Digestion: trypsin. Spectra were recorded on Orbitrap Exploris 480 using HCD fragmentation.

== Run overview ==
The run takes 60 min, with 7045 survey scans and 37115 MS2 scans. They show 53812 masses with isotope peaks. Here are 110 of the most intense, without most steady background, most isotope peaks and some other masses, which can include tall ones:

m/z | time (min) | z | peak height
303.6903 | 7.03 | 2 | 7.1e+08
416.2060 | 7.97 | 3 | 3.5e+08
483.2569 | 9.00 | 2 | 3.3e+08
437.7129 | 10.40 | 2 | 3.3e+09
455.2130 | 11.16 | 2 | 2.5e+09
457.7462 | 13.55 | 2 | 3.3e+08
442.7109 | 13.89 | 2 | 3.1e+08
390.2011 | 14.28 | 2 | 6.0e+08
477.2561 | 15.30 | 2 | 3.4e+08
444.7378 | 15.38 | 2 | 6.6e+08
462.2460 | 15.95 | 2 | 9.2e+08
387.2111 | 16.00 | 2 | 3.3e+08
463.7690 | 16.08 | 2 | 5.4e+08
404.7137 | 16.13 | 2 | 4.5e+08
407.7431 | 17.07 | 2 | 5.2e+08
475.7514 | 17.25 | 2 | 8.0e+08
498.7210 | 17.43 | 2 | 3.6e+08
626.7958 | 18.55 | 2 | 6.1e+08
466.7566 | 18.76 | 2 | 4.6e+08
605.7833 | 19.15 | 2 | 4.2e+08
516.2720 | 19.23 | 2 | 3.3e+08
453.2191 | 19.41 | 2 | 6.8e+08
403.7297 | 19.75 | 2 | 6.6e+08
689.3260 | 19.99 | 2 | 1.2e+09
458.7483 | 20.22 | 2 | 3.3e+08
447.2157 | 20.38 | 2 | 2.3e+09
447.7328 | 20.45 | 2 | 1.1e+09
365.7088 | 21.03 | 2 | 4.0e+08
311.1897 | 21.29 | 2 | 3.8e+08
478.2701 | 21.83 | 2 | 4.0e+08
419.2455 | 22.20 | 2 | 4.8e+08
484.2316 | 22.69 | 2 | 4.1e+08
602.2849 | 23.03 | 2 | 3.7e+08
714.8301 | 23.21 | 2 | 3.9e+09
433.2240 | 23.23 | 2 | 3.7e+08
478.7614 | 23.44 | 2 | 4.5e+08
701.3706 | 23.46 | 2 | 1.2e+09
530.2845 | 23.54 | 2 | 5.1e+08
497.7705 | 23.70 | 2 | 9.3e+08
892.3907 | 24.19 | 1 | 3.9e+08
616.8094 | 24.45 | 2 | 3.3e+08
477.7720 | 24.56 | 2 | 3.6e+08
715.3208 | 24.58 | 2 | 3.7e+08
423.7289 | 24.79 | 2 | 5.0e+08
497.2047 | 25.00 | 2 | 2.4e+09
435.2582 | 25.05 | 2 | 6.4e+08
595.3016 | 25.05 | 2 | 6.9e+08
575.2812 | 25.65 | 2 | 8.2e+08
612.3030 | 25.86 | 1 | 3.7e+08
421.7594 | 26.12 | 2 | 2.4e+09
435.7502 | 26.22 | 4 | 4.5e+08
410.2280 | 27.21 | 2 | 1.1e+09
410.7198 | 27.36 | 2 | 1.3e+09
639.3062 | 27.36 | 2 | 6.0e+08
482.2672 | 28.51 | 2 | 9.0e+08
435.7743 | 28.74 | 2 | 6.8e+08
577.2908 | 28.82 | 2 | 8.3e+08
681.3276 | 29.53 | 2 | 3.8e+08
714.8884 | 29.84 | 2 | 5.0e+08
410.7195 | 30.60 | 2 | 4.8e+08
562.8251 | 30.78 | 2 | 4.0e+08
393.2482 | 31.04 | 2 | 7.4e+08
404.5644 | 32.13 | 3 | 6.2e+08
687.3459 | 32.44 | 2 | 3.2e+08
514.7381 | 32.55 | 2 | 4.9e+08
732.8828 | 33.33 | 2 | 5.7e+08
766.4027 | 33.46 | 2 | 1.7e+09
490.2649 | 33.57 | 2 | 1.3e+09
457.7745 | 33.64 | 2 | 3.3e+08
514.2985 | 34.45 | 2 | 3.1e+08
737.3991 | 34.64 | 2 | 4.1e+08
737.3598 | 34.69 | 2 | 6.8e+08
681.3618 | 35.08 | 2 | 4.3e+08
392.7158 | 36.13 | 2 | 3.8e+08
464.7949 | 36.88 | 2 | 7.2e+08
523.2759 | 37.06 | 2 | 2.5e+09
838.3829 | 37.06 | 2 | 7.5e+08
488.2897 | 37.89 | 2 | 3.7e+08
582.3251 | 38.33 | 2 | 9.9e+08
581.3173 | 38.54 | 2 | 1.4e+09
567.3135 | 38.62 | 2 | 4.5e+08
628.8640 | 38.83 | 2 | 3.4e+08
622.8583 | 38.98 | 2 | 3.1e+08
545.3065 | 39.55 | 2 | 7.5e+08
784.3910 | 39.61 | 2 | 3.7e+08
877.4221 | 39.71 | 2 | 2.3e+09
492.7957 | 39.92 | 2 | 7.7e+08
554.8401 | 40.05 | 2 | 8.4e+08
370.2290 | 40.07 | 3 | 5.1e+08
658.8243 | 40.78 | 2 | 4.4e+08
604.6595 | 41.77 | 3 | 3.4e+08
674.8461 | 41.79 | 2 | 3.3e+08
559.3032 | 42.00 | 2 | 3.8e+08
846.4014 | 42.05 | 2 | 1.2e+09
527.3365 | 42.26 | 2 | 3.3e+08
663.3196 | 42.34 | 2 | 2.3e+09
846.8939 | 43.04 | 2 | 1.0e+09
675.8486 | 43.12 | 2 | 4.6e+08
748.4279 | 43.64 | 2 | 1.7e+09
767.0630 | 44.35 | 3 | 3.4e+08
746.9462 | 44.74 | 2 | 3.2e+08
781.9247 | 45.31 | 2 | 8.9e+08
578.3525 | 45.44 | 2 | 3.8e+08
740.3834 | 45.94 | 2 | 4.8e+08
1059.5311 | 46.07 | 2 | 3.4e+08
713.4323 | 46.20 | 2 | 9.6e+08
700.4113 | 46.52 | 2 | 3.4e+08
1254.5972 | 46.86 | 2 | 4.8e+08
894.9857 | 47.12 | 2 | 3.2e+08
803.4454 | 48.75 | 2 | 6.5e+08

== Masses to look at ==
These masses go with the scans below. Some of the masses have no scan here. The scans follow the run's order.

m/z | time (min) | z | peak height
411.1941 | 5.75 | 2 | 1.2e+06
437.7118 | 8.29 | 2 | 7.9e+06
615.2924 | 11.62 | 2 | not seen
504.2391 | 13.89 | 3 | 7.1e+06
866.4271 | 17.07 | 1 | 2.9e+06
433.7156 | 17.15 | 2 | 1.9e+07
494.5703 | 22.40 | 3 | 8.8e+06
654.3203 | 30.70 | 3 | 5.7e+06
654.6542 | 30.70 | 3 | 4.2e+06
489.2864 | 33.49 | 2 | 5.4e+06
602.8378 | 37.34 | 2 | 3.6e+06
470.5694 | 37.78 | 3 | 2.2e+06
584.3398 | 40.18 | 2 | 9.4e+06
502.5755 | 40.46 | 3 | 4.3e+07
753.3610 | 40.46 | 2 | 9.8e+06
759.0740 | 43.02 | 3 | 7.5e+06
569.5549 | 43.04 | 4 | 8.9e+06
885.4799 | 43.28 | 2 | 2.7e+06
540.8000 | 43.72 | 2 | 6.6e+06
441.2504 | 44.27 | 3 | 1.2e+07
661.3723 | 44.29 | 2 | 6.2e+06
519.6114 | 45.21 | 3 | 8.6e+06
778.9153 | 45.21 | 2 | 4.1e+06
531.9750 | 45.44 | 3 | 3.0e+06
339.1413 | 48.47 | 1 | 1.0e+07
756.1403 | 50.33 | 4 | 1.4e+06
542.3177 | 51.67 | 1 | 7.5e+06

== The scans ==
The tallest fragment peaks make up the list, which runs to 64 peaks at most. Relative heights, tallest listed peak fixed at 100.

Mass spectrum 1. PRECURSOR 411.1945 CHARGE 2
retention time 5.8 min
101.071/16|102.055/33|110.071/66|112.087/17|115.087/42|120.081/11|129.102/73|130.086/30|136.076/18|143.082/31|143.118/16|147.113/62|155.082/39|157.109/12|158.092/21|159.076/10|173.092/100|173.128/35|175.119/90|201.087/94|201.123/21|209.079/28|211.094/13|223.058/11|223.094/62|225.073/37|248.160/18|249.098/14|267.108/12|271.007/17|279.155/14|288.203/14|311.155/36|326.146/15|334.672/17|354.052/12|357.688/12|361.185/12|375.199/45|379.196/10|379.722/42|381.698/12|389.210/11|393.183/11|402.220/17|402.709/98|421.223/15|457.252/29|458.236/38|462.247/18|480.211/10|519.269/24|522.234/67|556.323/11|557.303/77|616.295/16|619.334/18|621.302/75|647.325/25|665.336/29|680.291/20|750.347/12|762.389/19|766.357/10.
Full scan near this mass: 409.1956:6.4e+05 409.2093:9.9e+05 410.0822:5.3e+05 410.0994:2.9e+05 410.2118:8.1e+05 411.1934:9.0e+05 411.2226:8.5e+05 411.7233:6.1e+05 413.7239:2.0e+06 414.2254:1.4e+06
Putative peptide: AEVM[+15.9949]AER
Probability: 0.99
Assignments:
| m/z | ion |
|---|---|
| 102.06 | imm. E |
| 112.09 | imm. R-NH3 |
| 157.11 | y1-H2O |
| 158.09 | y1-NH3 |
| 173.09 | a2 |
| 175.12 | y1 |
| 201.09 | b2 |
| 279.16 | y5-CH4SO²⁺ |
| 311.16 | y5²⁺ |
| 375.20 | y3 |
| 379.20 | prec-CH4SO²⁺ |
| 458.24 | y4-CH4SO |
| 522.23 | y4 |
| 557.30 | y5-CH4SO |
| 621.30 | y5 |
| 750.35 | y6 |

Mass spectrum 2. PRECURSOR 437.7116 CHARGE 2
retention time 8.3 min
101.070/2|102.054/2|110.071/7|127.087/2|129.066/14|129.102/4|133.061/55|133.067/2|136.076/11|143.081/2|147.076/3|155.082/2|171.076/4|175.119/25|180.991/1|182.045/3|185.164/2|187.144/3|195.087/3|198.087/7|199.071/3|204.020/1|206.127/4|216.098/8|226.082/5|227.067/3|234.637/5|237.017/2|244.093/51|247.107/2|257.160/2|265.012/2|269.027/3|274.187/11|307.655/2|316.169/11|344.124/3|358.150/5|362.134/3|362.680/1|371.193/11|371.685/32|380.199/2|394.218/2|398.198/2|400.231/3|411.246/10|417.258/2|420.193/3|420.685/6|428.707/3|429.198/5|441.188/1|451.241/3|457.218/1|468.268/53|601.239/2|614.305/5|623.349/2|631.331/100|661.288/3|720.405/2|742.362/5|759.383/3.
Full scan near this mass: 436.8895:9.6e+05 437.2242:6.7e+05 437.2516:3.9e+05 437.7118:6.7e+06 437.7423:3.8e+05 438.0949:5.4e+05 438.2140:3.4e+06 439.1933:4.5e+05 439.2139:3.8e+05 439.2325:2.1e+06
Putative peptide: unidentified

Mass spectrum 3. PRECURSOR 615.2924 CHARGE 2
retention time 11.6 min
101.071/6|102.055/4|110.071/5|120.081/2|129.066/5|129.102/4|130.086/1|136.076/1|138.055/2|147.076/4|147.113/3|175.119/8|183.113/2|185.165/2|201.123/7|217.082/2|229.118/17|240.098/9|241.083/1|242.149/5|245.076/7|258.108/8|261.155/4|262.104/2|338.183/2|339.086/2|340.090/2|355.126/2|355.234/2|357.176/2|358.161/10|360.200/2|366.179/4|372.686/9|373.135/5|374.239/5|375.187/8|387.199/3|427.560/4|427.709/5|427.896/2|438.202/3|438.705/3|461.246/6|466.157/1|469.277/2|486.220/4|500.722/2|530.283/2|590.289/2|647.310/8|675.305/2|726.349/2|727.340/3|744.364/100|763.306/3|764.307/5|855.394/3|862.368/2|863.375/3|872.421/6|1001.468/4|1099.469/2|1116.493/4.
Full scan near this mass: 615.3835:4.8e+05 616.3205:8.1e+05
Putative peptide: LDEQPGETNAR
Probability: 0.99
Assignments:
| m/z | ion |
|---|---|
| 101.07 | imm. Q |
| 102.06 | imm. E |
| 175.12 | y1 |
| 201.12 | a2 |
| 217.08 | int(DE-CO) |
| 229.12 | b2 |
| 240.10 | int(EQ-H2O) |
| 245.08 | int(DE) |
| 258.11 | int(EQ) |
| 355.13 | int(DEQ-H2O) |
| 358.16 | b3 |
| 360.20 | y3 |
| 372.69 | y7²⁺ |
| 373.14 | int(DEQ) |
| 427.71 | y8-H2O²⁺ |
| 461.25 | y4 |
| 486.22 | b4 |
| 590.29 | y5 |
| 647.31 | y6 |
| 726.35 | y7-H2O |
| 727.34 | y7-NH3 |
| 744.36 | y7 |
| 855.39 | y8-NH3 |
| 872.42 | y8 |
| 1001.47 | y9 |
| 1099.47 | y10-NH3 |
| 1116.49 | y10 |

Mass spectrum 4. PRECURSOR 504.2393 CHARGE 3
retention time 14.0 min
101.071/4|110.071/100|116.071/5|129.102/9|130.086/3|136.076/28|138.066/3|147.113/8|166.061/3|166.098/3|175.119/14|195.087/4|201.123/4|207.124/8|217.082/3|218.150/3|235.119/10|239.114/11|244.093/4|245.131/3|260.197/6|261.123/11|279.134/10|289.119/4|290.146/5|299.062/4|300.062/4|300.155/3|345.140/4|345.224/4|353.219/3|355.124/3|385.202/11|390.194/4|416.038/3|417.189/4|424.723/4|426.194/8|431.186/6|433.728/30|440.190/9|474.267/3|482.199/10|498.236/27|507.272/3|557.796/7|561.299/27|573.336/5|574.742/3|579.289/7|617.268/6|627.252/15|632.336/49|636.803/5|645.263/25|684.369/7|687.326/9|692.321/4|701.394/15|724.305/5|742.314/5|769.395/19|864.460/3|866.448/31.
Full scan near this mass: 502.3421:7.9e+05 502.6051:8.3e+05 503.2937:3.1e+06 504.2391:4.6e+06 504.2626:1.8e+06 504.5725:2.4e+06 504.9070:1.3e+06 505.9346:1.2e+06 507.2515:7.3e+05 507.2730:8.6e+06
Putative peptide: HTDAGYPHASEVAR
Probability: 0.99
Assignments:
| m/z | ion |
|---|---|
| 110.07 | imm. H |
| 136.08 | imm. Y |
| 175.12 | y1 |
| 207.12 | int(PH-CO) |
| 217.08 | int(TD) |
| 235.12 | int(PH) |
| 239.11 | b2 |
| 244.09 | int(DAG) |
| 261.12 | int(YP) |
| 300.16 | int(EVA) |
| 345.14 | int(TDAG) |
| 345.22 | y3 |
| 385.20 | y7²⁺ |
| 424.72 | y8-H2O²⁺ |
| 431.19 | b8-H2O²⁺ |
| 433.73 | y8²⁺ |
| 440.19 | b8²⁺ |
| 474.27 | y4 |
| 482.20 | b5 |
| 498.24 | prec-H2O³⁺ |
| 561.30 | y5 |
| 574.74 | b11-H2O²⁺ |
| 579.29 | y11²⁺ |
| 617.27 | a6 |
| 627.25 | b6-H2O |
| 632.34 | y6 |
| 636.80 | y12²⁺ |
| 645.26 | b6 |
| 687.33 | y13²⁺ |
| 724.31 | b7-H2O |
| 742.31 | b7 |
| 769.40 | y7 |
| 866.45 | y8 |

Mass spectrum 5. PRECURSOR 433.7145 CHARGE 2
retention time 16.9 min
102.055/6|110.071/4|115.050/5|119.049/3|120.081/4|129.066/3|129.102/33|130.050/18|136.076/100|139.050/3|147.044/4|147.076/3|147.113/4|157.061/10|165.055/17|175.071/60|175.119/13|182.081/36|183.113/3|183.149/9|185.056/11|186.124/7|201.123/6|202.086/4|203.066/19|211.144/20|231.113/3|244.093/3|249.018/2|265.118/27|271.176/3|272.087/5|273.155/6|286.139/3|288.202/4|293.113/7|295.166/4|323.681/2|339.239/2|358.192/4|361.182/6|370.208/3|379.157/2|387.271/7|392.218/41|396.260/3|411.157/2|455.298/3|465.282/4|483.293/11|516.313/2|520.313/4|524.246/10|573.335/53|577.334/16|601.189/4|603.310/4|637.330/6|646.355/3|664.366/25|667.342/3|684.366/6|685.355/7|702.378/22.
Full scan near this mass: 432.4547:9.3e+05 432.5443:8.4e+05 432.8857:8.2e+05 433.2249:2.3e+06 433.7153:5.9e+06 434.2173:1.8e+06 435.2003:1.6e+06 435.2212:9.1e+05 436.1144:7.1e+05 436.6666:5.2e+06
Putative peptide: DSSGKPLY
Probability: 0.99
Assignments:
| m/z | ion |
|---|---|
| 136.08 | imm. Y |
| 175.07 | a2 |
| 182.08 | y1 |
| 183.15 | int(PL-CO) |
| 185.06 | b2-H2O |
| 186.12 | int(GK) |
| 203.07 | b2 |
| 211.14 | int(PL) |
| 272.09 | b3-H2O |
| 273.16 | int(SGK) |
| 295.17 | y2 |
| 323.68 | y6-H2O²⁺ |
| 339.24 | int(KPL) |
| 370.21 | int(SGKP) |
| 392.22 | y3 |
| 396.26 | int(GKPL) |
| 520.31 | y4 |
| 577.33 | y5 |
| 646.36 | y6-H2O |
| 664.37 | y6 |
| 667.34 | b7-H2O |
| 685.36 | b7 |

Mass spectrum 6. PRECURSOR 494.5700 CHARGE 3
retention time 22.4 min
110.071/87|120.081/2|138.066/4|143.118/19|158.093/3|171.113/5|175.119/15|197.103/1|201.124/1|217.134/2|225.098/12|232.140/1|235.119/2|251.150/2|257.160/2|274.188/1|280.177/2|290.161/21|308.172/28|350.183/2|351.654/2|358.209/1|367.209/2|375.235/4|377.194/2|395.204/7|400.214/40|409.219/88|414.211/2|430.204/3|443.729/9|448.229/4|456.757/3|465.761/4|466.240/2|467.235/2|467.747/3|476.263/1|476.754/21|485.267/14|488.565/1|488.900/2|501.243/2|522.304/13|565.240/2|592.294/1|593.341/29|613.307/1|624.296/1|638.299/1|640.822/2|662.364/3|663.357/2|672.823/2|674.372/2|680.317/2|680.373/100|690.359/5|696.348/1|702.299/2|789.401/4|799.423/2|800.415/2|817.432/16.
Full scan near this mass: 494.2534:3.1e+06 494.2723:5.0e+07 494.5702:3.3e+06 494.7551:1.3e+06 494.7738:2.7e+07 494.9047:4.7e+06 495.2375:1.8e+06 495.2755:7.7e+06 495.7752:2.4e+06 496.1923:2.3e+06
Putative peptide: HPFEGVLHNM[+15.9949]ER
Probability: 0.90
Assignments:
| m/z | ion |
|---|---|
| 110.07 | imm. H |
| 120.08 | imm. F |
| 158.09 | y1-NH3 |
| 175.12 | y1 |
| 235.12 | b2 |
| 351.65 | y5²⁺ |
| 488.57 | prec-H2O³⁺ |
| 488.90 | prec-NH3³⁺ |
| 501.24 | y4-CH4SO |
| 565.24 | y4 |
| 592.29 | y10-CH4SO²⁺ |
| 624.30 | y10²⁺ |
| 638.30 | y5-CH4SO |
| 640.82 | y11-CH4SO²⁺ |
| 672.82 | y11²⁺ |
| 702.30 | y5 |
Apparently also in the isolation window: GLHSAFTVR, 2+, precursor 494.27. Ions: b2 171.11, y2 274.19, b3 308.17, y3 375.24, b4 395.20, b5 466.24, y4 522.30, y5 593.34, b6 613.31, y6 680.37, y7 817.43

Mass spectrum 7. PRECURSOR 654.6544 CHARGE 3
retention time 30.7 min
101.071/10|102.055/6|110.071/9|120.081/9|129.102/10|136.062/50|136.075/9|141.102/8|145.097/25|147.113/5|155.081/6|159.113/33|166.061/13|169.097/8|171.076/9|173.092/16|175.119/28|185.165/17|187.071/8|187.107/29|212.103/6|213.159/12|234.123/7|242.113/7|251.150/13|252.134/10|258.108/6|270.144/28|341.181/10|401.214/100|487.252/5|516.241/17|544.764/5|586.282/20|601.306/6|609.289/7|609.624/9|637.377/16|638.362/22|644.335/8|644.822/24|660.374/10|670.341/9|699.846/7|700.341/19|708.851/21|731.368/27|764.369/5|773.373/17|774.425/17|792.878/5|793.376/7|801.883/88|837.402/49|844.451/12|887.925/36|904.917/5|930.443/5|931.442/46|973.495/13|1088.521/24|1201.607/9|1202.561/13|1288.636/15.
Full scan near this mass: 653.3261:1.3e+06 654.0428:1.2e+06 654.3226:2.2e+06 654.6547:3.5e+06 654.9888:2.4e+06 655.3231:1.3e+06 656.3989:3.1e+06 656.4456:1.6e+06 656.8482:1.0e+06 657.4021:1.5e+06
Putative peptide: VSTAGEQSLDELSKDPER selected as M+1
Probability: 0.99
Assignments:
| m/z | ion |
|---|---|
| 101.07 | imm. Q |
| 102.06 | imm. E |
| 145.10 | int(TA-CO) |
| 155.08 | int(TA-H2O) |
| 159.11 | a2 |
| 169.10 | b2-H2O |
| 173.09 | int(TA) |
| 175.12 | y1 |
| 187.07 | int(GE) |
| 187.11 | b2 |
| 258.11 | int(EQ) |
| 270.14 | b3-H2O |
| 341.18 | b4-H2O |
| 401.21 | y3 |
| 487.25 | y8²⁺ |
| 516.24 | y4 |
| 544.76 | y9²⁺ |
| 601.31 | y10²⁺ |
| 644.34 | y5 |
| 644.82 | y11²⁺ |
| 699.85 | y12-H2O²⁺ |
| 700.34 | y12-NH3²⁺ |
| 708.85 | y12²⁺ |
| 731.37 | y6 |
| 764.37 | y13-H2O²⁺ |
| 773.37 | y13²⁺ |
| 792.88 | y14-H2O²⁺ |
| 793.38 | y14-NH3²⁺ |
| 801.88 | y14²⁺ |
| 837.40 | y15²⁺ |
| 844.45 | y7 |
| 887.93 | y16²⁺ |
| 931.44 | y17²⁺ |
| 973.50 | y8 |
| 1088.52 | y9 |
| 1201.61 | y10 |
| 1288.64 | y11 |

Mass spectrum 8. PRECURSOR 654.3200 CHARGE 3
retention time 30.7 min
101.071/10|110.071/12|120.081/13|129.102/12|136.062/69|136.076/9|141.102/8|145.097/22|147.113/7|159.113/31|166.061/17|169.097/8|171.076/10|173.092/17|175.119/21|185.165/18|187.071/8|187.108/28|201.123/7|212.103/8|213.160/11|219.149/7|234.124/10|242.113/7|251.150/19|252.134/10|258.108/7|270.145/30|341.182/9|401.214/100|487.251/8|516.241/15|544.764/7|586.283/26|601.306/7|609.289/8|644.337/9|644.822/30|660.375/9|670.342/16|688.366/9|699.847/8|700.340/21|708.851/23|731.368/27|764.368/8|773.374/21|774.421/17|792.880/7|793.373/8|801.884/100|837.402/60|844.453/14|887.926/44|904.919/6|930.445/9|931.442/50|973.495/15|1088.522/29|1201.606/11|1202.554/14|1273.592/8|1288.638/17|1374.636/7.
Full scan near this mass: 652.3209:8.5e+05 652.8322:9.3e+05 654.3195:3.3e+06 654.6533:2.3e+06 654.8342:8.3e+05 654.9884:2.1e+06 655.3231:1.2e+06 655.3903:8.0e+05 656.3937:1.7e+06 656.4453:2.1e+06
Putative peptide: VSTAGEQSLDELSKDPER
Probability: 0.99
Assignments:
| m/z | ion |
|---|---|
| 101.07 | imm. Q |
| 145.10 | int(TA-CO) |
| 159.11 | a2 |
| 169.10 | b2-H2O |
| 173.09 | int(TA) |
| 175.12 | y1 |
| 187.07 | int(GE) |
| 187.11 | b2 |
| 201.12 | int(SL) |
| 258.11 | int(EQ) |
| 270.15 | b3-H2O |
| 341.18 | b4-H2O |
| 401.21 | y3 |
| 487.25 | y8²⁺ |
| 516.24 | y4 |
| 544.76 | y9²⁺ |
| 601.31 | y10²⁺ |
| 644.34 | y5 |
| 644.82 | y11²⁺ |
| 699.85 | y12-H2O²⁺ |
| 700.34 | y12-NH3²⁺ |
| 708.85 | y12²⁺ |
| 731.37 | y6 |
| 764.37 | y13-H2O²⁺ |
| 773.37 | y13²⁺ |
| 792.88 | y14-H2O²⁺ |
| 793.37 | y14-NH3²⁺ |
| 801.88 | y14²⁺ |
| 837.40 | y15²⁺ |
| 844.45 | y7 |
| 887.93 | y16²⁺ |
| 931.44 | y17²⁺ |
| 973.50 | y8 |
| 1088.52 | y9 |
| 1201.61 | y10 |
| 1288.64 | y11 |

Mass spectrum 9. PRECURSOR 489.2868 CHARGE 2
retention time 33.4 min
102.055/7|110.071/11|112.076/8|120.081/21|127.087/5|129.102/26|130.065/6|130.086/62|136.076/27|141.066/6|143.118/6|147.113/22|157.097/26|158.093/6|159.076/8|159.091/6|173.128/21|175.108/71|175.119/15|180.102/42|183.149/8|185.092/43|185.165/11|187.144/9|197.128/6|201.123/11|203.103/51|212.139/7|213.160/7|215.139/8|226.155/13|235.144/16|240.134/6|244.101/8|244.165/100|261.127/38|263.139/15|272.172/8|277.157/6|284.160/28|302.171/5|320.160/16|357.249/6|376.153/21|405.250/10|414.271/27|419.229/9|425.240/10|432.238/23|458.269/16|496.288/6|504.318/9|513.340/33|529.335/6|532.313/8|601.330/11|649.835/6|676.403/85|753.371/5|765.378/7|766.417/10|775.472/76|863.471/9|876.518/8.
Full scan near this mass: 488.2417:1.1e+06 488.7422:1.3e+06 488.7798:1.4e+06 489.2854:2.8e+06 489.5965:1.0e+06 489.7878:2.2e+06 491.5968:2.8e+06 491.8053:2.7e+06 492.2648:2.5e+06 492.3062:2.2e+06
Putative peptide: TTVYVGLPK
Probability: 0.99
Assignments:
| m/z | ion |
|---|---|
| 129.10 | y1-H2O |
| 130.09 | y1-NH3 |
| 136.08 | imm. Y |
| 147.11 | y1 |
| 157.10 | int(VG) |
| 173.13 | int(TV-CO) |
| 175.11 | a2 |
| 185.09 | b2-H2O |
| 201.12 | int(TV) |
| 203.10 | b2 |
| 226.16 | y2-H2O |
| 235.14 | int(VY-CO) |
| 244.17 | y2 |
| 263.14 | int(VY) |
| 284.16 | b3-H2O |
| 302.17 | b3 |
| 320.16 | int(YVG) |
| 357.25 | y3 |
| 414.27 | y4 |
| 419.23 | int(VYVG) |
| 513.34 | y5 |
| 676.40 | y6 |
| 775.47 | y7 |
| 876.52 | y8 |

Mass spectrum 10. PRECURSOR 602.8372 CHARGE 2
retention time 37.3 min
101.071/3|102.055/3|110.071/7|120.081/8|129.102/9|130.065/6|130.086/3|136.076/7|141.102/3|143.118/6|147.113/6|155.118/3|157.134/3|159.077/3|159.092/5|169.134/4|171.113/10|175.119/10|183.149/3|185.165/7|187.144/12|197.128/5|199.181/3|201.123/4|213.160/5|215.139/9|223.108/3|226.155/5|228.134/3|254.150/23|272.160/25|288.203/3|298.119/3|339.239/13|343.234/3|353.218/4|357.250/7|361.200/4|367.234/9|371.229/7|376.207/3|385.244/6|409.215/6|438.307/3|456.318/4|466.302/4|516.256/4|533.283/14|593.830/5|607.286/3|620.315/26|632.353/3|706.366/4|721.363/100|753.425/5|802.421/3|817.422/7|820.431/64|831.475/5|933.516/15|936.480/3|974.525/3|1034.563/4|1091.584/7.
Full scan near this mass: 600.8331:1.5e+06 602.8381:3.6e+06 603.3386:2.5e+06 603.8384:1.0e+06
Putative peptide: LGTLVTSPNFR
Probability: 0.99
Assignments:
| m/z | ion |
|---|---|
| 120.08 | imm. F |
| 143.12 | a2 |
| 159.08 | int(GT) |
| 171.11 | b2 |
| 175.12 | y1 |
| 185.17 | int(LV-CO) |
| 187.14 | int(TL-CO) |
| 197.13 | int(TL-H2O) |
| 201.12 | int(VT) |
| 213.16 | int(LV) |
| 215.14 | int(TL) |
| 254.15 | b3-H2O |
| 272.16 | b3 |
| 357.25 | a4 |
| 367.23 | b4-H2O |
| 371.23 | int(GTLV) |
| 385.24 | b4 |
| 466.30 | b5-H2O |
| 516.26 | y4-NH3 |
| 533.28 | y4 |
| 593.83 | prec-H2O²⁺ |
| 620.32 | y5 |
| 721.36 | y6 |
| 802.42 | y7-H2O |
| 820.43 | y7 |
| 933.52 | y8 |
| 1034.56 | y9 |
| 1091.58 | y10 |

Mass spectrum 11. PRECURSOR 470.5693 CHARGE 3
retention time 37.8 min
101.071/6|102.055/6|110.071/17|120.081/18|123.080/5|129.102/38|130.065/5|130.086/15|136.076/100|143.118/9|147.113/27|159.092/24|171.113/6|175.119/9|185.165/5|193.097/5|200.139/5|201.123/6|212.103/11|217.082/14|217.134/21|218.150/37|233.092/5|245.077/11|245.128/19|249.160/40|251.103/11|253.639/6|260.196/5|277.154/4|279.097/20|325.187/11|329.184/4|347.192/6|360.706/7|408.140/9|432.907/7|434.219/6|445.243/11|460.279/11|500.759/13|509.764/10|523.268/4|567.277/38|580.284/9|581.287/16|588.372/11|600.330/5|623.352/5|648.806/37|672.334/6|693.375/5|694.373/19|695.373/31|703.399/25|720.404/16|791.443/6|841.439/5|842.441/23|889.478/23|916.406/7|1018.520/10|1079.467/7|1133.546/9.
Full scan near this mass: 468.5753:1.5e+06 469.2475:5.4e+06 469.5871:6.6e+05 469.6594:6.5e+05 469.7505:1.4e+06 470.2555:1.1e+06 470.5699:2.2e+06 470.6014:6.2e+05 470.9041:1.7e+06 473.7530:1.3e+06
Putative peptide: LYDEWDKLEAK
Probability: 0.99
Assignments:
| m/z | ion |
|---|---|
| 102.06 | imm. E |
| 129.10 | y1-H2O |
| 130.09 | y1-NH3 |
| 136.08 | imm. Y |
| 147.11 | y1 |
| 159.09 | imm. W |
| 200.14 | y2-H2O |
| 201.12 | y2-NH3 |
| 217.08 | int(DE-CO) |
| 218.15 | y2 |
| 245.08 | int(DE) |
| 249.16 | a2 |
| 251.10 | int(YD-CO) |
| 277.15 | b2 |
| 279.10 | int(YD) |
| 329.18 | y3-H2O |
| 347.19 | y3 |
| 408.14 | int(YDE) |
| 445.24 | y7²⁺ |
| 460.28 | y4 |
| 500.76 | y8-H2O²⁺ |
| 509.76 | y8²⁺ |
| 567.28 | y9²⁺ |
| 588.37 | y5 |
| 648.81 | y10²⁺ |
| 703.40 | y6 |
| 889.48 | y7 |
| 1018.52 | y8 |
| 1133.55 | y9 |

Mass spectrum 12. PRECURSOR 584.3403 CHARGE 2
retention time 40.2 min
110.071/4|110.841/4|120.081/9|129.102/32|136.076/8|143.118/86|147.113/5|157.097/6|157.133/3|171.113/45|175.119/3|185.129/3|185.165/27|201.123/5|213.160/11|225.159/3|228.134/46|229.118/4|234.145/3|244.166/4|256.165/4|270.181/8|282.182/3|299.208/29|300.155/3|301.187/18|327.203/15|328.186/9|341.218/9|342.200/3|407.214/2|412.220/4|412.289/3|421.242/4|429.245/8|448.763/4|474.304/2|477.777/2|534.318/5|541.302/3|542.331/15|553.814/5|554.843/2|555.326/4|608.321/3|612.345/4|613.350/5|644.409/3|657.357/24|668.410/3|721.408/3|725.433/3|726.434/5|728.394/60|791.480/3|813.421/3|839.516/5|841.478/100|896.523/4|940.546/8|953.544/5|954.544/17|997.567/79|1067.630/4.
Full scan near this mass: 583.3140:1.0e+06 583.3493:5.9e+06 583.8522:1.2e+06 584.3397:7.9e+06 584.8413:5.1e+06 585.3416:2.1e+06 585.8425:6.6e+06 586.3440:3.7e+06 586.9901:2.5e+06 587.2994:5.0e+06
Putative peptide: AVGVLADLQGPK
Probability: 0.99
Assignments:
| m/z | ion |
|---|---|
| 129.10 | y1-H2O |
| 143.12 | a2 |
| 147.11 | y1 |
| 157.10 | int(VG) |
| 157.13 | int(LA-CO) |
| 171.11 | b2 |
| 185.13 | int(LA) |
| 185.17 | int(VL-CO) |
| 201.12 | int(DL-CO) |
| 213.16 | int(VL) |
| 228.13 | b3 |
| 229.12 | int(DL) |
| 244.17 | y2 |
| 256.17 | int(VGV) |
| 270.18 | int(GVL) |
| 299.21 | a4 |
| 300.16 | int(LAD) |
| 301.19 | y3 |
| 327.20 | b4 |
| 341.22 | int(GVLA) |
| 412.22 | y4-NH3 |
| 421.24 | y8²⁺ |
| 429.25 | y4 |
| 542.33 | y5 |
| 657.36 | y6 |
| 728.39 | y7 |
| 841.48 | y8 |
| 940.55 | y9 |
| 997.57 | y10 |

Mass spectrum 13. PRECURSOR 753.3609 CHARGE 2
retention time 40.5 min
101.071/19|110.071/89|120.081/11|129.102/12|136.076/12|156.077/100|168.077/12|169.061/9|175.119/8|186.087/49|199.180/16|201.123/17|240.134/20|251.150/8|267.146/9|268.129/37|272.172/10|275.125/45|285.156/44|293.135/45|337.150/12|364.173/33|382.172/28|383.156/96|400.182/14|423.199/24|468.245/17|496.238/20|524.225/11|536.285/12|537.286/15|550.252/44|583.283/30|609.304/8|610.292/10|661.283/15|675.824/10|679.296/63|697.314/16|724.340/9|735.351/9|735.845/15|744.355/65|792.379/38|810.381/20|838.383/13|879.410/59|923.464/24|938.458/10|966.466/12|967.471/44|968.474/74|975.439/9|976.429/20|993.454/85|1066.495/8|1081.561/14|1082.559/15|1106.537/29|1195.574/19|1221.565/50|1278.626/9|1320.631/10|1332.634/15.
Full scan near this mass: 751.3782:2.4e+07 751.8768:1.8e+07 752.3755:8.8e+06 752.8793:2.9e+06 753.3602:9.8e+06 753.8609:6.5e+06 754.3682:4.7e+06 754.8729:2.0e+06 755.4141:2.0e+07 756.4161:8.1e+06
Putative peptide: QGVDLNSIEWAHH
Probability: 0.99
Assignments:
| m/z | ion |
|---|---|
| 101.07 | a1 |
| 110.07 | imm. H |
| 156.08 | y1 |
| 168.08 | b2-H2O |
| 169.06 | b2-NH3 |
| 186.09 | b2 |
| 201.12 | int(SI) |
| 267.15 | b3-H2O |
| 268.13 | b3-NH3 |
| 275.13 | y2-H2O |
| 285.16 | b3 |
| 293.14 | y2 |
| 364.17 | y3 |
| 382.17 | b4-H2O |
| 383.16 | b4-NH3 |
| 400.18 | b4 |
| 496.24 | b5-NH3 |
| 524.23 | int(EWAH) |
| 550.25 | y4 |
| 609.30 | b6-H2O |
| 661.28 | y5-H2O |
| 675.82 | b12²⁺ |
| 679.30 | y5 |
| 697.31 | b7-NH3 |
| 744.36 | prec-H2O²⁺ |
| 792.38 | y6 |
| 879.41 | y7 |
| 938.46 | b9-H2O |
| 975.44 | y8-H2O |
| 976.43 | y8-NH3 |
| 993.45 | y8 |
| 1106.54 | y9 |
| 1195.57 | b11-H2O |
| 1221.57 | y10 |
| 1320.63 | y11 |
| 1332.63 | b12-H2O |

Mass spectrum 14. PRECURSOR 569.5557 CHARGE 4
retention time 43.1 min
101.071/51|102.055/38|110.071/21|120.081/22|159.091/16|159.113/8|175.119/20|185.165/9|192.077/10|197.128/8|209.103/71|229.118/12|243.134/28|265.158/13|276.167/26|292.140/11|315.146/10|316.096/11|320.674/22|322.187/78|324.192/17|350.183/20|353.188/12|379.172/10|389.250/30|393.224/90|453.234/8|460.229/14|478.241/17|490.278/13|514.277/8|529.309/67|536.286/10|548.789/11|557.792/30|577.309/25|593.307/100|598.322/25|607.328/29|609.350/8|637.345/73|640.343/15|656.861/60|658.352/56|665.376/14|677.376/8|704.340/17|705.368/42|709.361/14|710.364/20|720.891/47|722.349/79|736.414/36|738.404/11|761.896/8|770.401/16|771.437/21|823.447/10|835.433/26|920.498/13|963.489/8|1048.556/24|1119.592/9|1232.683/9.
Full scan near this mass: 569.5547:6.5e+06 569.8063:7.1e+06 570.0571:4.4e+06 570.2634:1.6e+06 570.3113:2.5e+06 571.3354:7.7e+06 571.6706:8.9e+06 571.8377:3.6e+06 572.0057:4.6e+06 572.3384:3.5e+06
Putative peptide: AHLAPFVPGHSVVQIEGM[+15.9949]LTR
Probability: 0.99
Assignments:
| m/z | ion |
|---|---|
| 101.07 | imm. Q |
| 102.06 | imm. E |
| 110.07 | imm. H |
| 120.08 | imm. F |
| 175.12 | y1 |
| 197.13 | int(VP) |
| 209.10 | b2 |
| 243.13 | int(IE) |
| 276.17 | y2 |
| 292.14 | int(PGH) |
| 322.19 | b3 |
| 379.17 | int(PGHS) |
| 389.25 | y3 |
| 393.22 | b4 |
| 478.24 | int(PGHSV) |
| 490.28 | b5 |
| 514.28 | b10²⁺ |
| 529.31 | y5-CH4SO |
| 536.29 | y4 |
| 548.79 | b11-H2O²⁺ |
| 557.79 | b11²⁺ |
| 577.31 | int(PGHSVV) |
| 593.31 | y5 |
| 598.32 | b12-H2O²⁺ |
| 607.33 | b12²⁺ |
| 609.35 | a6 |
| 637.35 | b6 |
| 656.86 | b13²⁺ |
| 658.35 | y6-CH4SO |
| 704.34 | y6-H2O |
| 720.89 | b14²⁺ |
| 722.35 | y6 |
| 736.41 | b7 |
| 738.40 | y14-CH4SO²⁺ |
| 770.40 | y14²⁺ |
| 771.44 | y7-CH4SO |
| 835.43 | y7 |
| 963.49 | y8 |

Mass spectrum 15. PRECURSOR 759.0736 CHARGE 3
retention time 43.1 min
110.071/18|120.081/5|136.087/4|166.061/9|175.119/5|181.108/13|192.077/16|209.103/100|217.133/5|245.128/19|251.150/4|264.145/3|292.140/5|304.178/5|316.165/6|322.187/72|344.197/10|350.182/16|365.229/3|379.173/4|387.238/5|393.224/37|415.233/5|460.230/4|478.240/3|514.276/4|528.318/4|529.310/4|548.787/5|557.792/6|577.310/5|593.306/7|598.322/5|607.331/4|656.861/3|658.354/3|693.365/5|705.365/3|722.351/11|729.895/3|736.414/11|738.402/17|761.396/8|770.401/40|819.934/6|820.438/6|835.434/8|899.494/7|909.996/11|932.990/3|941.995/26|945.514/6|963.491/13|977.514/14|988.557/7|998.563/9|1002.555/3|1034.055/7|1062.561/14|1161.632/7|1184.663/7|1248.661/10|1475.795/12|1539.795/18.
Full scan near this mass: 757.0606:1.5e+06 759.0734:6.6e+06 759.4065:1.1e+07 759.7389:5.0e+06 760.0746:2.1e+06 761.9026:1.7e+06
The same neutral mass as scan 14, at another charge and at about the same time. Shared peaks include scan 14's b12²⁺, b13²⁺, y1, y5, y6, y7, y8 and y14²⁺.
Putative peptide: AHLAPFVPGHSVVQIEGM[+15.9949]LTR
Probability: 0.99
Assignments:
| m/z | ion |
|---|---|
| 110.07 | imm. H |
| 120.08 | imm. F |
| 175.12 | y1 |
| 181.11 | a2 |
| 209.10 | b2 |
| 217.13 | int(PF-CO) |
| 245.13 | int(PF) |
| 251.15 | int(HL) |
| 292.14 | int(PGH) |
| 304.18 | b3-H2O |
| 316.17 | int(APF) |
| 322.19 | b3 |
| 344.20 | int(PFV) |
| 365.23 | a4 |
| 379.17 | int(PGHS) |
| 393.22 | b4 |
| 415.23 | int(APFV) |
| 478.24 | int(PGHSV) |
| 514.28 | b10²⁺ |
| 529.31 | y5-CH4SO |
| 548.79 | b11-H2O²⁺ |
| 557.79 | b11²⁺ |
| 577.31 | int(PGHSVV) |
| 593.31 | y5 |
| 598.32 | b12-H2O²⁺ |
| 607.33 | b12²⁺ |
| 656.86 | b13²⁺ |
| 658.35 | y6-CH4SO |
| 693.37 | y12²⁺ |
| 722.35 | y6 |
| 736.41 | b7 |
| 738.40 | y14-CH4SO²⁺ |
| 761.40 | y14-H2O²⁺ |
| 770.40 | y14²⁺ |
| 819.93 | y15²⁺ |
| 820.44 | y15²⁺+i |
| 835.43 | y7 |
| 899.49 | y8-CH4SO |
| 910.00 | y17-CH4SO²⁺ |
| 932.99 | y17-H2O²⁺ |
| 942.00 | y17²⁺ |
| 945.51 | y18-CH4SO²⁺ |
| 963.49 | y8 |
| 977.51 | y18²⁺ |
| 998.56 | y9-CH4SO |
| 1034.06 | y19²⁺ |
| 1062.56 | y9 |
| 1161.63 | y10 |
| 1184.66 | y11-CH4SO |
| 1248.66 | y11 |
| 1475.80 | y14-CH4SO |
| 1539.80 | y14 |

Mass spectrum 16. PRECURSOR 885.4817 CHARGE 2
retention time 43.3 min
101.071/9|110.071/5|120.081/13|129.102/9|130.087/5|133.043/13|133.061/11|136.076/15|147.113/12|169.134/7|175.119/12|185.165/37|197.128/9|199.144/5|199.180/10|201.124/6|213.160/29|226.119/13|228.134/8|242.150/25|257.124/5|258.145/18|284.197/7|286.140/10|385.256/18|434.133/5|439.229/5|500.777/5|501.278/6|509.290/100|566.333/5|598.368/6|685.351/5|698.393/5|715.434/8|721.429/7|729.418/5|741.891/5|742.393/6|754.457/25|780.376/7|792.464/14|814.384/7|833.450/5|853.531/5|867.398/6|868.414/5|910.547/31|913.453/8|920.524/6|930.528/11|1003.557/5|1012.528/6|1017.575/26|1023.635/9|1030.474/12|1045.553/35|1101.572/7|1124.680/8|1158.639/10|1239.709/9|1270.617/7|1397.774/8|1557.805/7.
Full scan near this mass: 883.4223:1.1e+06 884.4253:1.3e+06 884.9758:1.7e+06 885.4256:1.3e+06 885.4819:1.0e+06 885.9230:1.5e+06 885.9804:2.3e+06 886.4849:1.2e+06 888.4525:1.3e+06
Putative peptide: VIC[+57.0215]GTDTLGVGVNVPIR
Probability: 0.99
Assignments:
| m/z | ion |
|---|---|
| 133.04 | imm. C(cam) |
| 175.12 | y1 |
| 185.17 | a2 |
| 213.16 | b2 |
| 385.26 | y3 |
| 434.13 | int(C[+57.0215]GTD) |
| 598.37 | y5 |
| 754.46 | y7 |
| 853.53 | y8 |
| 910.55 | y9 |
| 1023.64 | y10 |
| 1124.68 | y11 |
| 1239.71 | y12 |
| 1397.77 | y14 |
| 1557.81 | y15 |

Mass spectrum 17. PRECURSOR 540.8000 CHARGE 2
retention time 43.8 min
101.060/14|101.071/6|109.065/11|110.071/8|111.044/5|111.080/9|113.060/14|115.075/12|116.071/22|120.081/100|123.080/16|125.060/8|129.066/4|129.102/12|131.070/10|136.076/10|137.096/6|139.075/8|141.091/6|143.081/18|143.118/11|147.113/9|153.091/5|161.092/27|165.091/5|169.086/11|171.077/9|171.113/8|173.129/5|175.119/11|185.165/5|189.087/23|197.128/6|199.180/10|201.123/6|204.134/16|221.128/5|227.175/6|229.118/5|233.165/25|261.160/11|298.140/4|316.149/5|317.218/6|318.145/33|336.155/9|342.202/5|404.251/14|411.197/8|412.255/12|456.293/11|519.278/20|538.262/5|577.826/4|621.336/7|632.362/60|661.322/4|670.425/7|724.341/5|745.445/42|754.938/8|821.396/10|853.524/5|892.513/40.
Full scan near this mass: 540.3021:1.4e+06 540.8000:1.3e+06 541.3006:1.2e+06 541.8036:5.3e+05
Putative peptide: STFLLDSLGK
Probability: 0.99
Assignments:
| m/z | ion |
|---|---|
| 120.08 | imm. F |
| 129.10 | y1-H2O |
| 143.12 | int(LG-CO) |
| 147.11 | y1 |
| 161.09 | a2 |
| 171.08 | b2-H2O |
| 171.11 | int(LG) |
| 173.13 | int(SL-CO) |
| 189.09 | b2 |
| 199.18 | int(LL-CO) |
| 201.12 | int(SL) |
| 204.13 | y2 |
| 227.18 | int(LL) |
| 229.12 | int(LD) |
| 233.17 | int(FL-CO) |
| 261.16 | int(FL) |
| 298.14 | int(LDS-H2O) |
| 316.15 | int(LDS) |
| 317.22 | y3 |
| 318.15 | b3-H2O |
| 336.16 | b3 |
| 342.20 | int(LLD) |
| 404.25 | y4 |
| 519.28 | y5 |
| 632.36 | y6 |
| 745.45 | y7 |
| 892.51 | y8 |

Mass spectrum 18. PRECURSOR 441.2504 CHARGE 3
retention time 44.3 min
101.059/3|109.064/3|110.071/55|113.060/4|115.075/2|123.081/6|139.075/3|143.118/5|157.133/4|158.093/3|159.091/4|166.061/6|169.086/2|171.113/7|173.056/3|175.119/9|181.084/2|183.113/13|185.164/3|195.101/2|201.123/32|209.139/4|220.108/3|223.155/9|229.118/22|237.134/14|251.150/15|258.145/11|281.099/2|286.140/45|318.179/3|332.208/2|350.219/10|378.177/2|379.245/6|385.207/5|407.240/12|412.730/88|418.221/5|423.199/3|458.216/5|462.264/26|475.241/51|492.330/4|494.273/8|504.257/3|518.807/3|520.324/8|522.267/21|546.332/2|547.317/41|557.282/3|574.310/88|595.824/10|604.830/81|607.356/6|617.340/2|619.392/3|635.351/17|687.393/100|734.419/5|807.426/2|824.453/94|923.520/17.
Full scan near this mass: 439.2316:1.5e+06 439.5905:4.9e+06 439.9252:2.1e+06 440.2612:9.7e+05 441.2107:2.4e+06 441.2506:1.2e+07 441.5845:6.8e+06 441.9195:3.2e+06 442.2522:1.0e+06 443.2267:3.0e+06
Putative peptide: LDGLVHLVGGWR
Probability: 0.50
Lower-ranked matches: IDGLVHLVGGWR [0.50]
Assignments (first sequence):
| m/z | ion |
|---|---|
| 110.07 | imm. H |
| 143.12 | int(GL-CO) |
| 158.09 | y1-NH3 |
| 159.09 | imm. W |
| 171.11 | int(GL) |
| 173.06 | int(DG) |
| 175.12 | y1 |
| 201.12 | a2 |
| 209.14 | int(VH-CO) |
| 223.16 | int(HL-CO) |
| 229.12 | b2 |
| 237.13 | int(VH) |
| 251.15 | int(HL) |
| 258.15 | a3 |
| 286.14 | b3 |
| 318.18 | b6²⁺ |
| 350.22 | int(LVH) |
| 385.21 | int(DGLV) |
| 407.24 | int(GLVH) |
| 412.73 | y7²⁺ |
| 418.22 | y3 |
| 458.22 | y4-NH3 |
| 462.26 | y8²⁺ |
| 475.24 | y4 |
| 518.81 | y9²⁺ |
| 547.32 | y10²⁺ |
| 557.28 | y5-NH3 |
| 574.31 | y5 |
| 595.82 | y11-H2O²⁺ |
| 604.83 | y11²⁺ |
| 607.36 | a6 |
| 617.34 | b6-H2O |
| 635.35 | b6 |
| 687.39 | y6 |
| 807.43 | y7-NH3 |
| 824.45 | y7 |
| 923.52 | y8 |

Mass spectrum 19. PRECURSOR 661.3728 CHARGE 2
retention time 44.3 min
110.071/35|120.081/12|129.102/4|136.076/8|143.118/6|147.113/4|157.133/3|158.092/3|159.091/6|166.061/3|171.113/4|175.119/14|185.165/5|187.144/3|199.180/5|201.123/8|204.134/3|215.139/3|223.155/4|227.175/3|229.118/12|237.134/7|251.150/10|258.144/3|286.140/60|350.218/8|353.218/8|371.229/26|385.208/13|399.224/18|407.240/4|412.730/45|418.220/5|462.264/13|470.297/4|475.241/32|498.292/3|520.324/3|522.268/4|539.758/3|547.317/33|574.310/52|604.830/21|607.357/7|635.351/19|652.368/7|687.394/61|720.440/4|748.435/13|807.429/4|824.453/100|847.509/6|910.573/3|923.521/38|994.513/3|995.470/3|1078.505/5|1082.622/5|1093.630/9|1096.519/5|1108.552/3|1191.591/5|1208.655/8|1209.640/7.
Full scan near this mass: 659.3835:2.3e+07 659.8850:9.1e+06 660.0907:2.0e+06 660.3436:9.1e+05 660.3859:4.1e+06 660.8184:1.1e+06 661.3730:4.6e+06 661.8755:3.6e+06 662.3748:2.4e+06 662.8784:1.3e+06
Putative peptide: LDGLVHLVGGWR
Probability: 0.50
Lower-ranked matches: IDGLVHLVGGWR [0.50]
Assignments (first sequence):
| m/z | ion |
|---|---|
| 110.07 | imm. H |
| 143.12 | int(GL-CO) |
| 158.09 | y1-NH3 |
| 159.09 | imm. W |
| 171.11 | int(GL) |
| 175.12 | y1 |
| 201.12 | a2 |
| 223.16 | int(HL-CO) |
| 229.12 | b2 |
| 237.13 | int(VH) |
| 251.15 | int(HL) |
| 258.14 | a3 |
| 286.14 | b3 |
| 350.22 | int(LVH) |
| 371.23 | a4 |
| 385.21 | int(DGLV) |
| 399.22 | b4 |
| 407.24 | int(GLVH) |
| 412.73 | y7²⁺ |
| 418.22 | y3 |
| 462.26 | y8²⁺ |
| 470.30 | a5 |
| 475.24 | y4 |
| 498.29 | b5 |
| 547.32 | y10²⁺ |
| 574.31 | y5 |
| 604.83 | y11²⁺ |
| 607.36 | a6 |
| 635.35 | b6 |
| 652.37 | prec-H2O²⁺ |
| 687.39 | y6 |
| 720.44 | a7 |
| 748.44 | b7 |
| 807.43 | y7-NH3 |
| 824.45 | y7 |
| 847.51 | b8 |
| 923.52 | y8 |
| 1093.63 | y10 |
| 1208.66 | y11 |

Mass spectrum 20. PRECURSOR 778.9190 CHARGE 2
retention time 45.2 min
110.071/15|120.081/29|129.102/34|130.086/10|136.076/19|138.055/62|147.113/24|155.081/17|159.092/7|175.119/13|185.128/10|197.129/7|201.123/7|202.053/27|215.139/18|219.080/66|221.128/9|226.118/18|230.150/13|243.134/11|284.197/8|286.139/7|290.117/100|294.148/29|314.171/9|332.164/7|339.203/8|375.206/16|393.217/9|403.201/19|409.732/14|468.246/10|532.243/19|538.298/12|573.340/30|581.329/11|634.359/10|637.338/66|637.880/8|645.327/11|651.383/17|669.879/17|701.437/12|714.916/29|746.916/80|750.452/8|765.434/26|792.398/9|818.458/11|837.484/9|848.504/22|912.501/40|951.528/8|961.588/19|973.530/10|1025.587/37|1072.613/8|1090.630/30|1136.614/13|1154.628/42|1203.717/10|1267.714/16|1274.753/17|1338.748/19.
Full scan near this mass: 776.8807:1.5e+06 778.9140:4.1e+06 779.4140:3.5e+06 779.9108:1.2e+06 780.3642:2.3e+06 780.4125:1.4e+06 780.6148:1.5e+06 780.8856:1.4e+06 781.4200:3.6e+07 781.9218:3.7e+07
Putative peptide: AM[+15.9949]ALELFKPFVM[+15.9949]K
Probability: 0.90
Assignments:
| m/z | ion |
|---|---|
| 120.08 | imm. F |
| 129.10 | y1-H2O |
| 130.09 | y1-NH3 |
| 147.11 | y1 |
| 155.08 | b2-CH4SO |
| 185.13 | int(AL) |
| 215.14 | int(LE-CO) |
| 219.08 | b2 |
| 226.12 | b3-CH4SO |
| 230.15 | y2-CH4SO |
| 243.13 | int(LE) |
| 290.12 | b3 |
| 294.15 | y2 |
| 314.17 | int(ALE) |
| 332.16 | int(M[+15.9949]AL) |
| 339.20 | b4-CH4SO |
| 375.21 | y3-H2O |
| 393.22 | y3 |
| 403.20 | b4 |
| 468.25 | b5-CH4SO |
| 532.24 | b5 |
| 573.34 | y5-CH4SO |
| 581.33 | b6-CH4SO |
| 634.36 | y10²⁺ |
| 637.34 | y5 |
| 637.88 | y11-CH4SO²⁺ |
| 645.33 | b6 |
| 669.88 | y11²⁺ |
| 701.44 | y6-CH4SO |
| 746.92 | prec-CH4SO²⁺ |
| 765.43 | y6 |
| 792.40 | b7 |
| 848.50 | y7-CH4SO |
| 912.50 | y7 |
| 961.59 | y8-CH4SO |
| 1025.59 | y8 |
| 1090.63 | y9-CH4SO |
| 1136.61 | y9-H2O |
| 1154.63 | y9 |
| 1203.72 | y10-CH4SO |
| 1267.71 | y10 |
| 1274.75 | y11-CH4SO |
| 1338.75 | y11 |

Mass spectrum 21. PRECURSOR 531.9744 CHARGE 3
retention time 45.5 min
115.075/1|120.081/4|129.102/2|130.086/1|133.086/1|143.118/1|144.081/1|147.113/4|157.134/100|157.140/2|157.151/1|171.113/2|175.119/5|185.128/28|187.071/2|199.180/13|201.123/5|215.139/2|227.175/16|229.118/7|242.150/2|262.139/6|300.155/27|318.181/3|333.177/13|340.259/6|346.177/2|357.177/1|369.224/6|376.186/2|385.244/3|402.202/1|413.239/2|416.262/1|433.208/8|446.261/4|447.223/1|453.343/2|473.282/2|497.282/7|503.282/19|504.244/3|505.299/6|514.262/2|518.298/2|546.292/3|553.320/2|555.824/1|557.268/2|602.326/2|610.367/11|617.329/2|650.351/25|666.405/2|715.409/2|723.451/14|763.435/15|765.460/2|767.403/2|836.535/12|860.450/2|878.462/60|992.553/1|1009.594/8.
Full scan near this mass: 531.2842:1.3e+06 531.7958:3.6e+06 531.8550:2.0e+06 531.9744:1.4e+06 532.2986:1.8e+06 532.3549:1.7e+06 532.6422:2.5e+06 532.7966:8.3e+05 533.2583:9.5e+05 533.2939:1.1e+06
Putative peptide: LAGELTPFVLHVAAR
Probability: 0.99
Assignments:
| m/z | ion |
|---|---|
| 120.08 | imm. F |
| 157.13 | a2 |
| 175.12 | y1 |
| 185.13 | b2 |
| 242.15 | b3 |
| 300.16 | int(GEL) |
| 346.18 | int(TPF) |
| 416.26 | y4 |
| 505.30 | y9²⁺ |
| 553.32 | y5 |
| 555.82 | y10²⁺ |
| 666.41 | y6 |
| 1009.59 | y9 |
Apparently also in the isolation window: LLILIQPPR, 2+, precursor 531.85. Ions: b2 227.18, b3 340.26, y3 369.22, b4 453.34, y4 497.28, y5 610.37, y6 723.45, y7 836.54

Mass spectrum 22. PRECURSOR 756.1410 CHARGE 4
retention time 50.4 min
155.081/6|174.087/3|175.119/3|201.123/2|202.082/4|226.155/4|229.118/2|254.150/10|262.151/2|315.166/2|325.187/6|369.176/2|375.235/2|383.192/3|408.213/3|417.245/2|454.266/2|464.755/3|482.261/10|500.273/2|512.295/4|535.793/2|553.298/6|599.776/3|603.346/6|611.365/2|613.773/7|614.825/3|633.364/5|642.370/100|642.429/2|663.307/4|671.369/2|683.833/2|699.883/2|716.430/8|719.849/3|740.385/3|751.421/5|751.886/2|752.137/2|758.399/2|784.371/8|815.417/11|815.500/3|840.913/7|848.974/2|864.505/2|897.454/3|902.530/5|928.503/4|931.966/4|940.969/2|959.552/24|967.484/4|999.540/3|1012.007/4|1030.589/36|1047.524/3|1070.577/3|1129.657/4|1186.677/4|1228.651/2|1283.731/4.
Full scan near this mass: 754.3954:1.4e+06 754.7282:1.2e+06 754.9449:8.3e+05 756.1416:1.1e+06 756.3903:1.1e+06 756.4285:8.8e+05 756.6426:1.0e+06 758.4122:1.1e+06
Putative peptide: NSLDSVSDRDHVLELLSAAAIGM[+15.9949]VHLSR
Probability: 0.99
Assignments:
| m/z | ion |
|---|---|
| 174.09 | a2 |
| 175.12 | y1 |
| 202.08 | b2 |
| 262.15 | y2 |
| 315.17 | b3 |
| 375.24 | y3 |
| 408.21 | y7²⁺ |
| 464.76 | y8²⁺ |
| 500.27 | y9²⁺ |
| 512.30 | y4 |
| 535.79 | y10²⁺ |
| 611.37 | y5 |
| 613.77 | b11²⁺ |
| 614.83 | y12²⁺ |
| 663.31 | b12²⁺ |
| 671.37 | y13²⁺ |
| 719.85 | b13²⁺ |
| 740.39 | y6-H2O |
| 751.42 | y7-CH4SO |
| 751.89 | prec-NH3⁴⁺ |
| 752.14 | prec-NH3⁴⁺+i |
| 758.40 | y6 |
| 784.37 | b14²⁺ |
| 815.42 | y7 |
| 840.91 | b15²⁺ |
| 848.97 | y16²⁺ |
| 864.51 | y8-CH4SO |
| 897.45 | b16²⁺ |
| 928.50 | y8 |
| 931.97 | b17-H2O²⁺ |
| 940.97 | b17²⁺ |
| 967.48 | b18-H2O²⁺ |
| 999.54 | y9 |
| 1012.01 | b19²⁺ |
| 1047.52 | b20²⁺ |
| 1070.58 | y10 |
| 1228.65 | y12 |
Apparently also in the isolation window: LDPGVAGSVLSVLER, 2+, precursor 756.43. Ions: b2 229.12, b4 383.19, y3 417.25, b5 482.26, b6 553.30, y5 603.35, y6 716.43, y7 815.50, y8 902.53, y9 959.55, y10 1030.59, y11 1129.66, y12 1186.68, y13 1283.73

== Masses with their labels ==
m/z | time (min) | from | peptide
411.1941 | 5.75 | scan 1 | AEVM[+15.9949]AER
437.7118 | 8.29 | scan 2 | unknown
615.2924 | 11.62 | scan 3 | LDEQPGETNAR
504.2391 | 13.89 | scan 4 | HTDAGYPHASEVAR
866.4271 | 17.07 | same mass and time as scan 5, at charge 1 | DSSGKPLY
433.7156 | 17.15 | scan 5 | DSSGKPLY
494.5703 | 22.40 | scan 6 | HPFEGVLHNM[+15.9949]ER
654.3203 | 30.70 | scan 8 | VSTAGEQSLDELSKDPER
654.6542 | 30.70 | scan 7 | VSTAGEQSLDELSKDPER selected as M+1
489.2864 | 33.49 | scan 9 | TTVYVGLPK
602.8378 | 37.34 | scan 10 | LGTLVTSPNFR
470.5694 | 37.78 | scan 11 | LYDEWDKLEAK
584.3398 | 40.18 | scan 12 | AVGVLADLQGPK
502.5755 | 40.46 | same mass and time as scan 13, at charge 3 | QGVDLNSIEWAHH
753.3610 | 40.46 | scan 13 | QGVDLNSIEWAHH
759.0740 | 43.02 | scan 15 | AHLAPFVPGHSVVQIEGM[+15.9949]LTR
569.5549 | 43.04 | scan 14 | AHLAPFVPGHSVVQIEGM[+15.9949]LTR
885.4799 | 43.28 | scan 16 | VIC[+57.0215]GTDTLGVGVNVPIR
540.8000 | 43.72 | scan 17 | STFLLDSLGK
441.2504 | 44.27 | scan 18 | LDGLVHLVGGWR (I or L uncertain)
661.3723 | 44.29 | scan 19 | LDGLVHLVGGWR (I or L uncertain)
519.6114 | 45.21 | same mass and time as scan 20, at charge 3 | AM[+15.9949]ALELFKPFVM[+15.9949]K
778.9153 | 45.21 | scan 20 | AM[+15.9949]ALELFKPFVM[+15.9949]K
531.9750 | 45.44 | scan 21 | LAGELTPFVLHVAAR
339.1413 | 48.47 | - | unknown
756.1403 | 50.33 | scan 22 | NSLDSVSDRDHVLELLSAAAIGM[+15.9949]VHLSR
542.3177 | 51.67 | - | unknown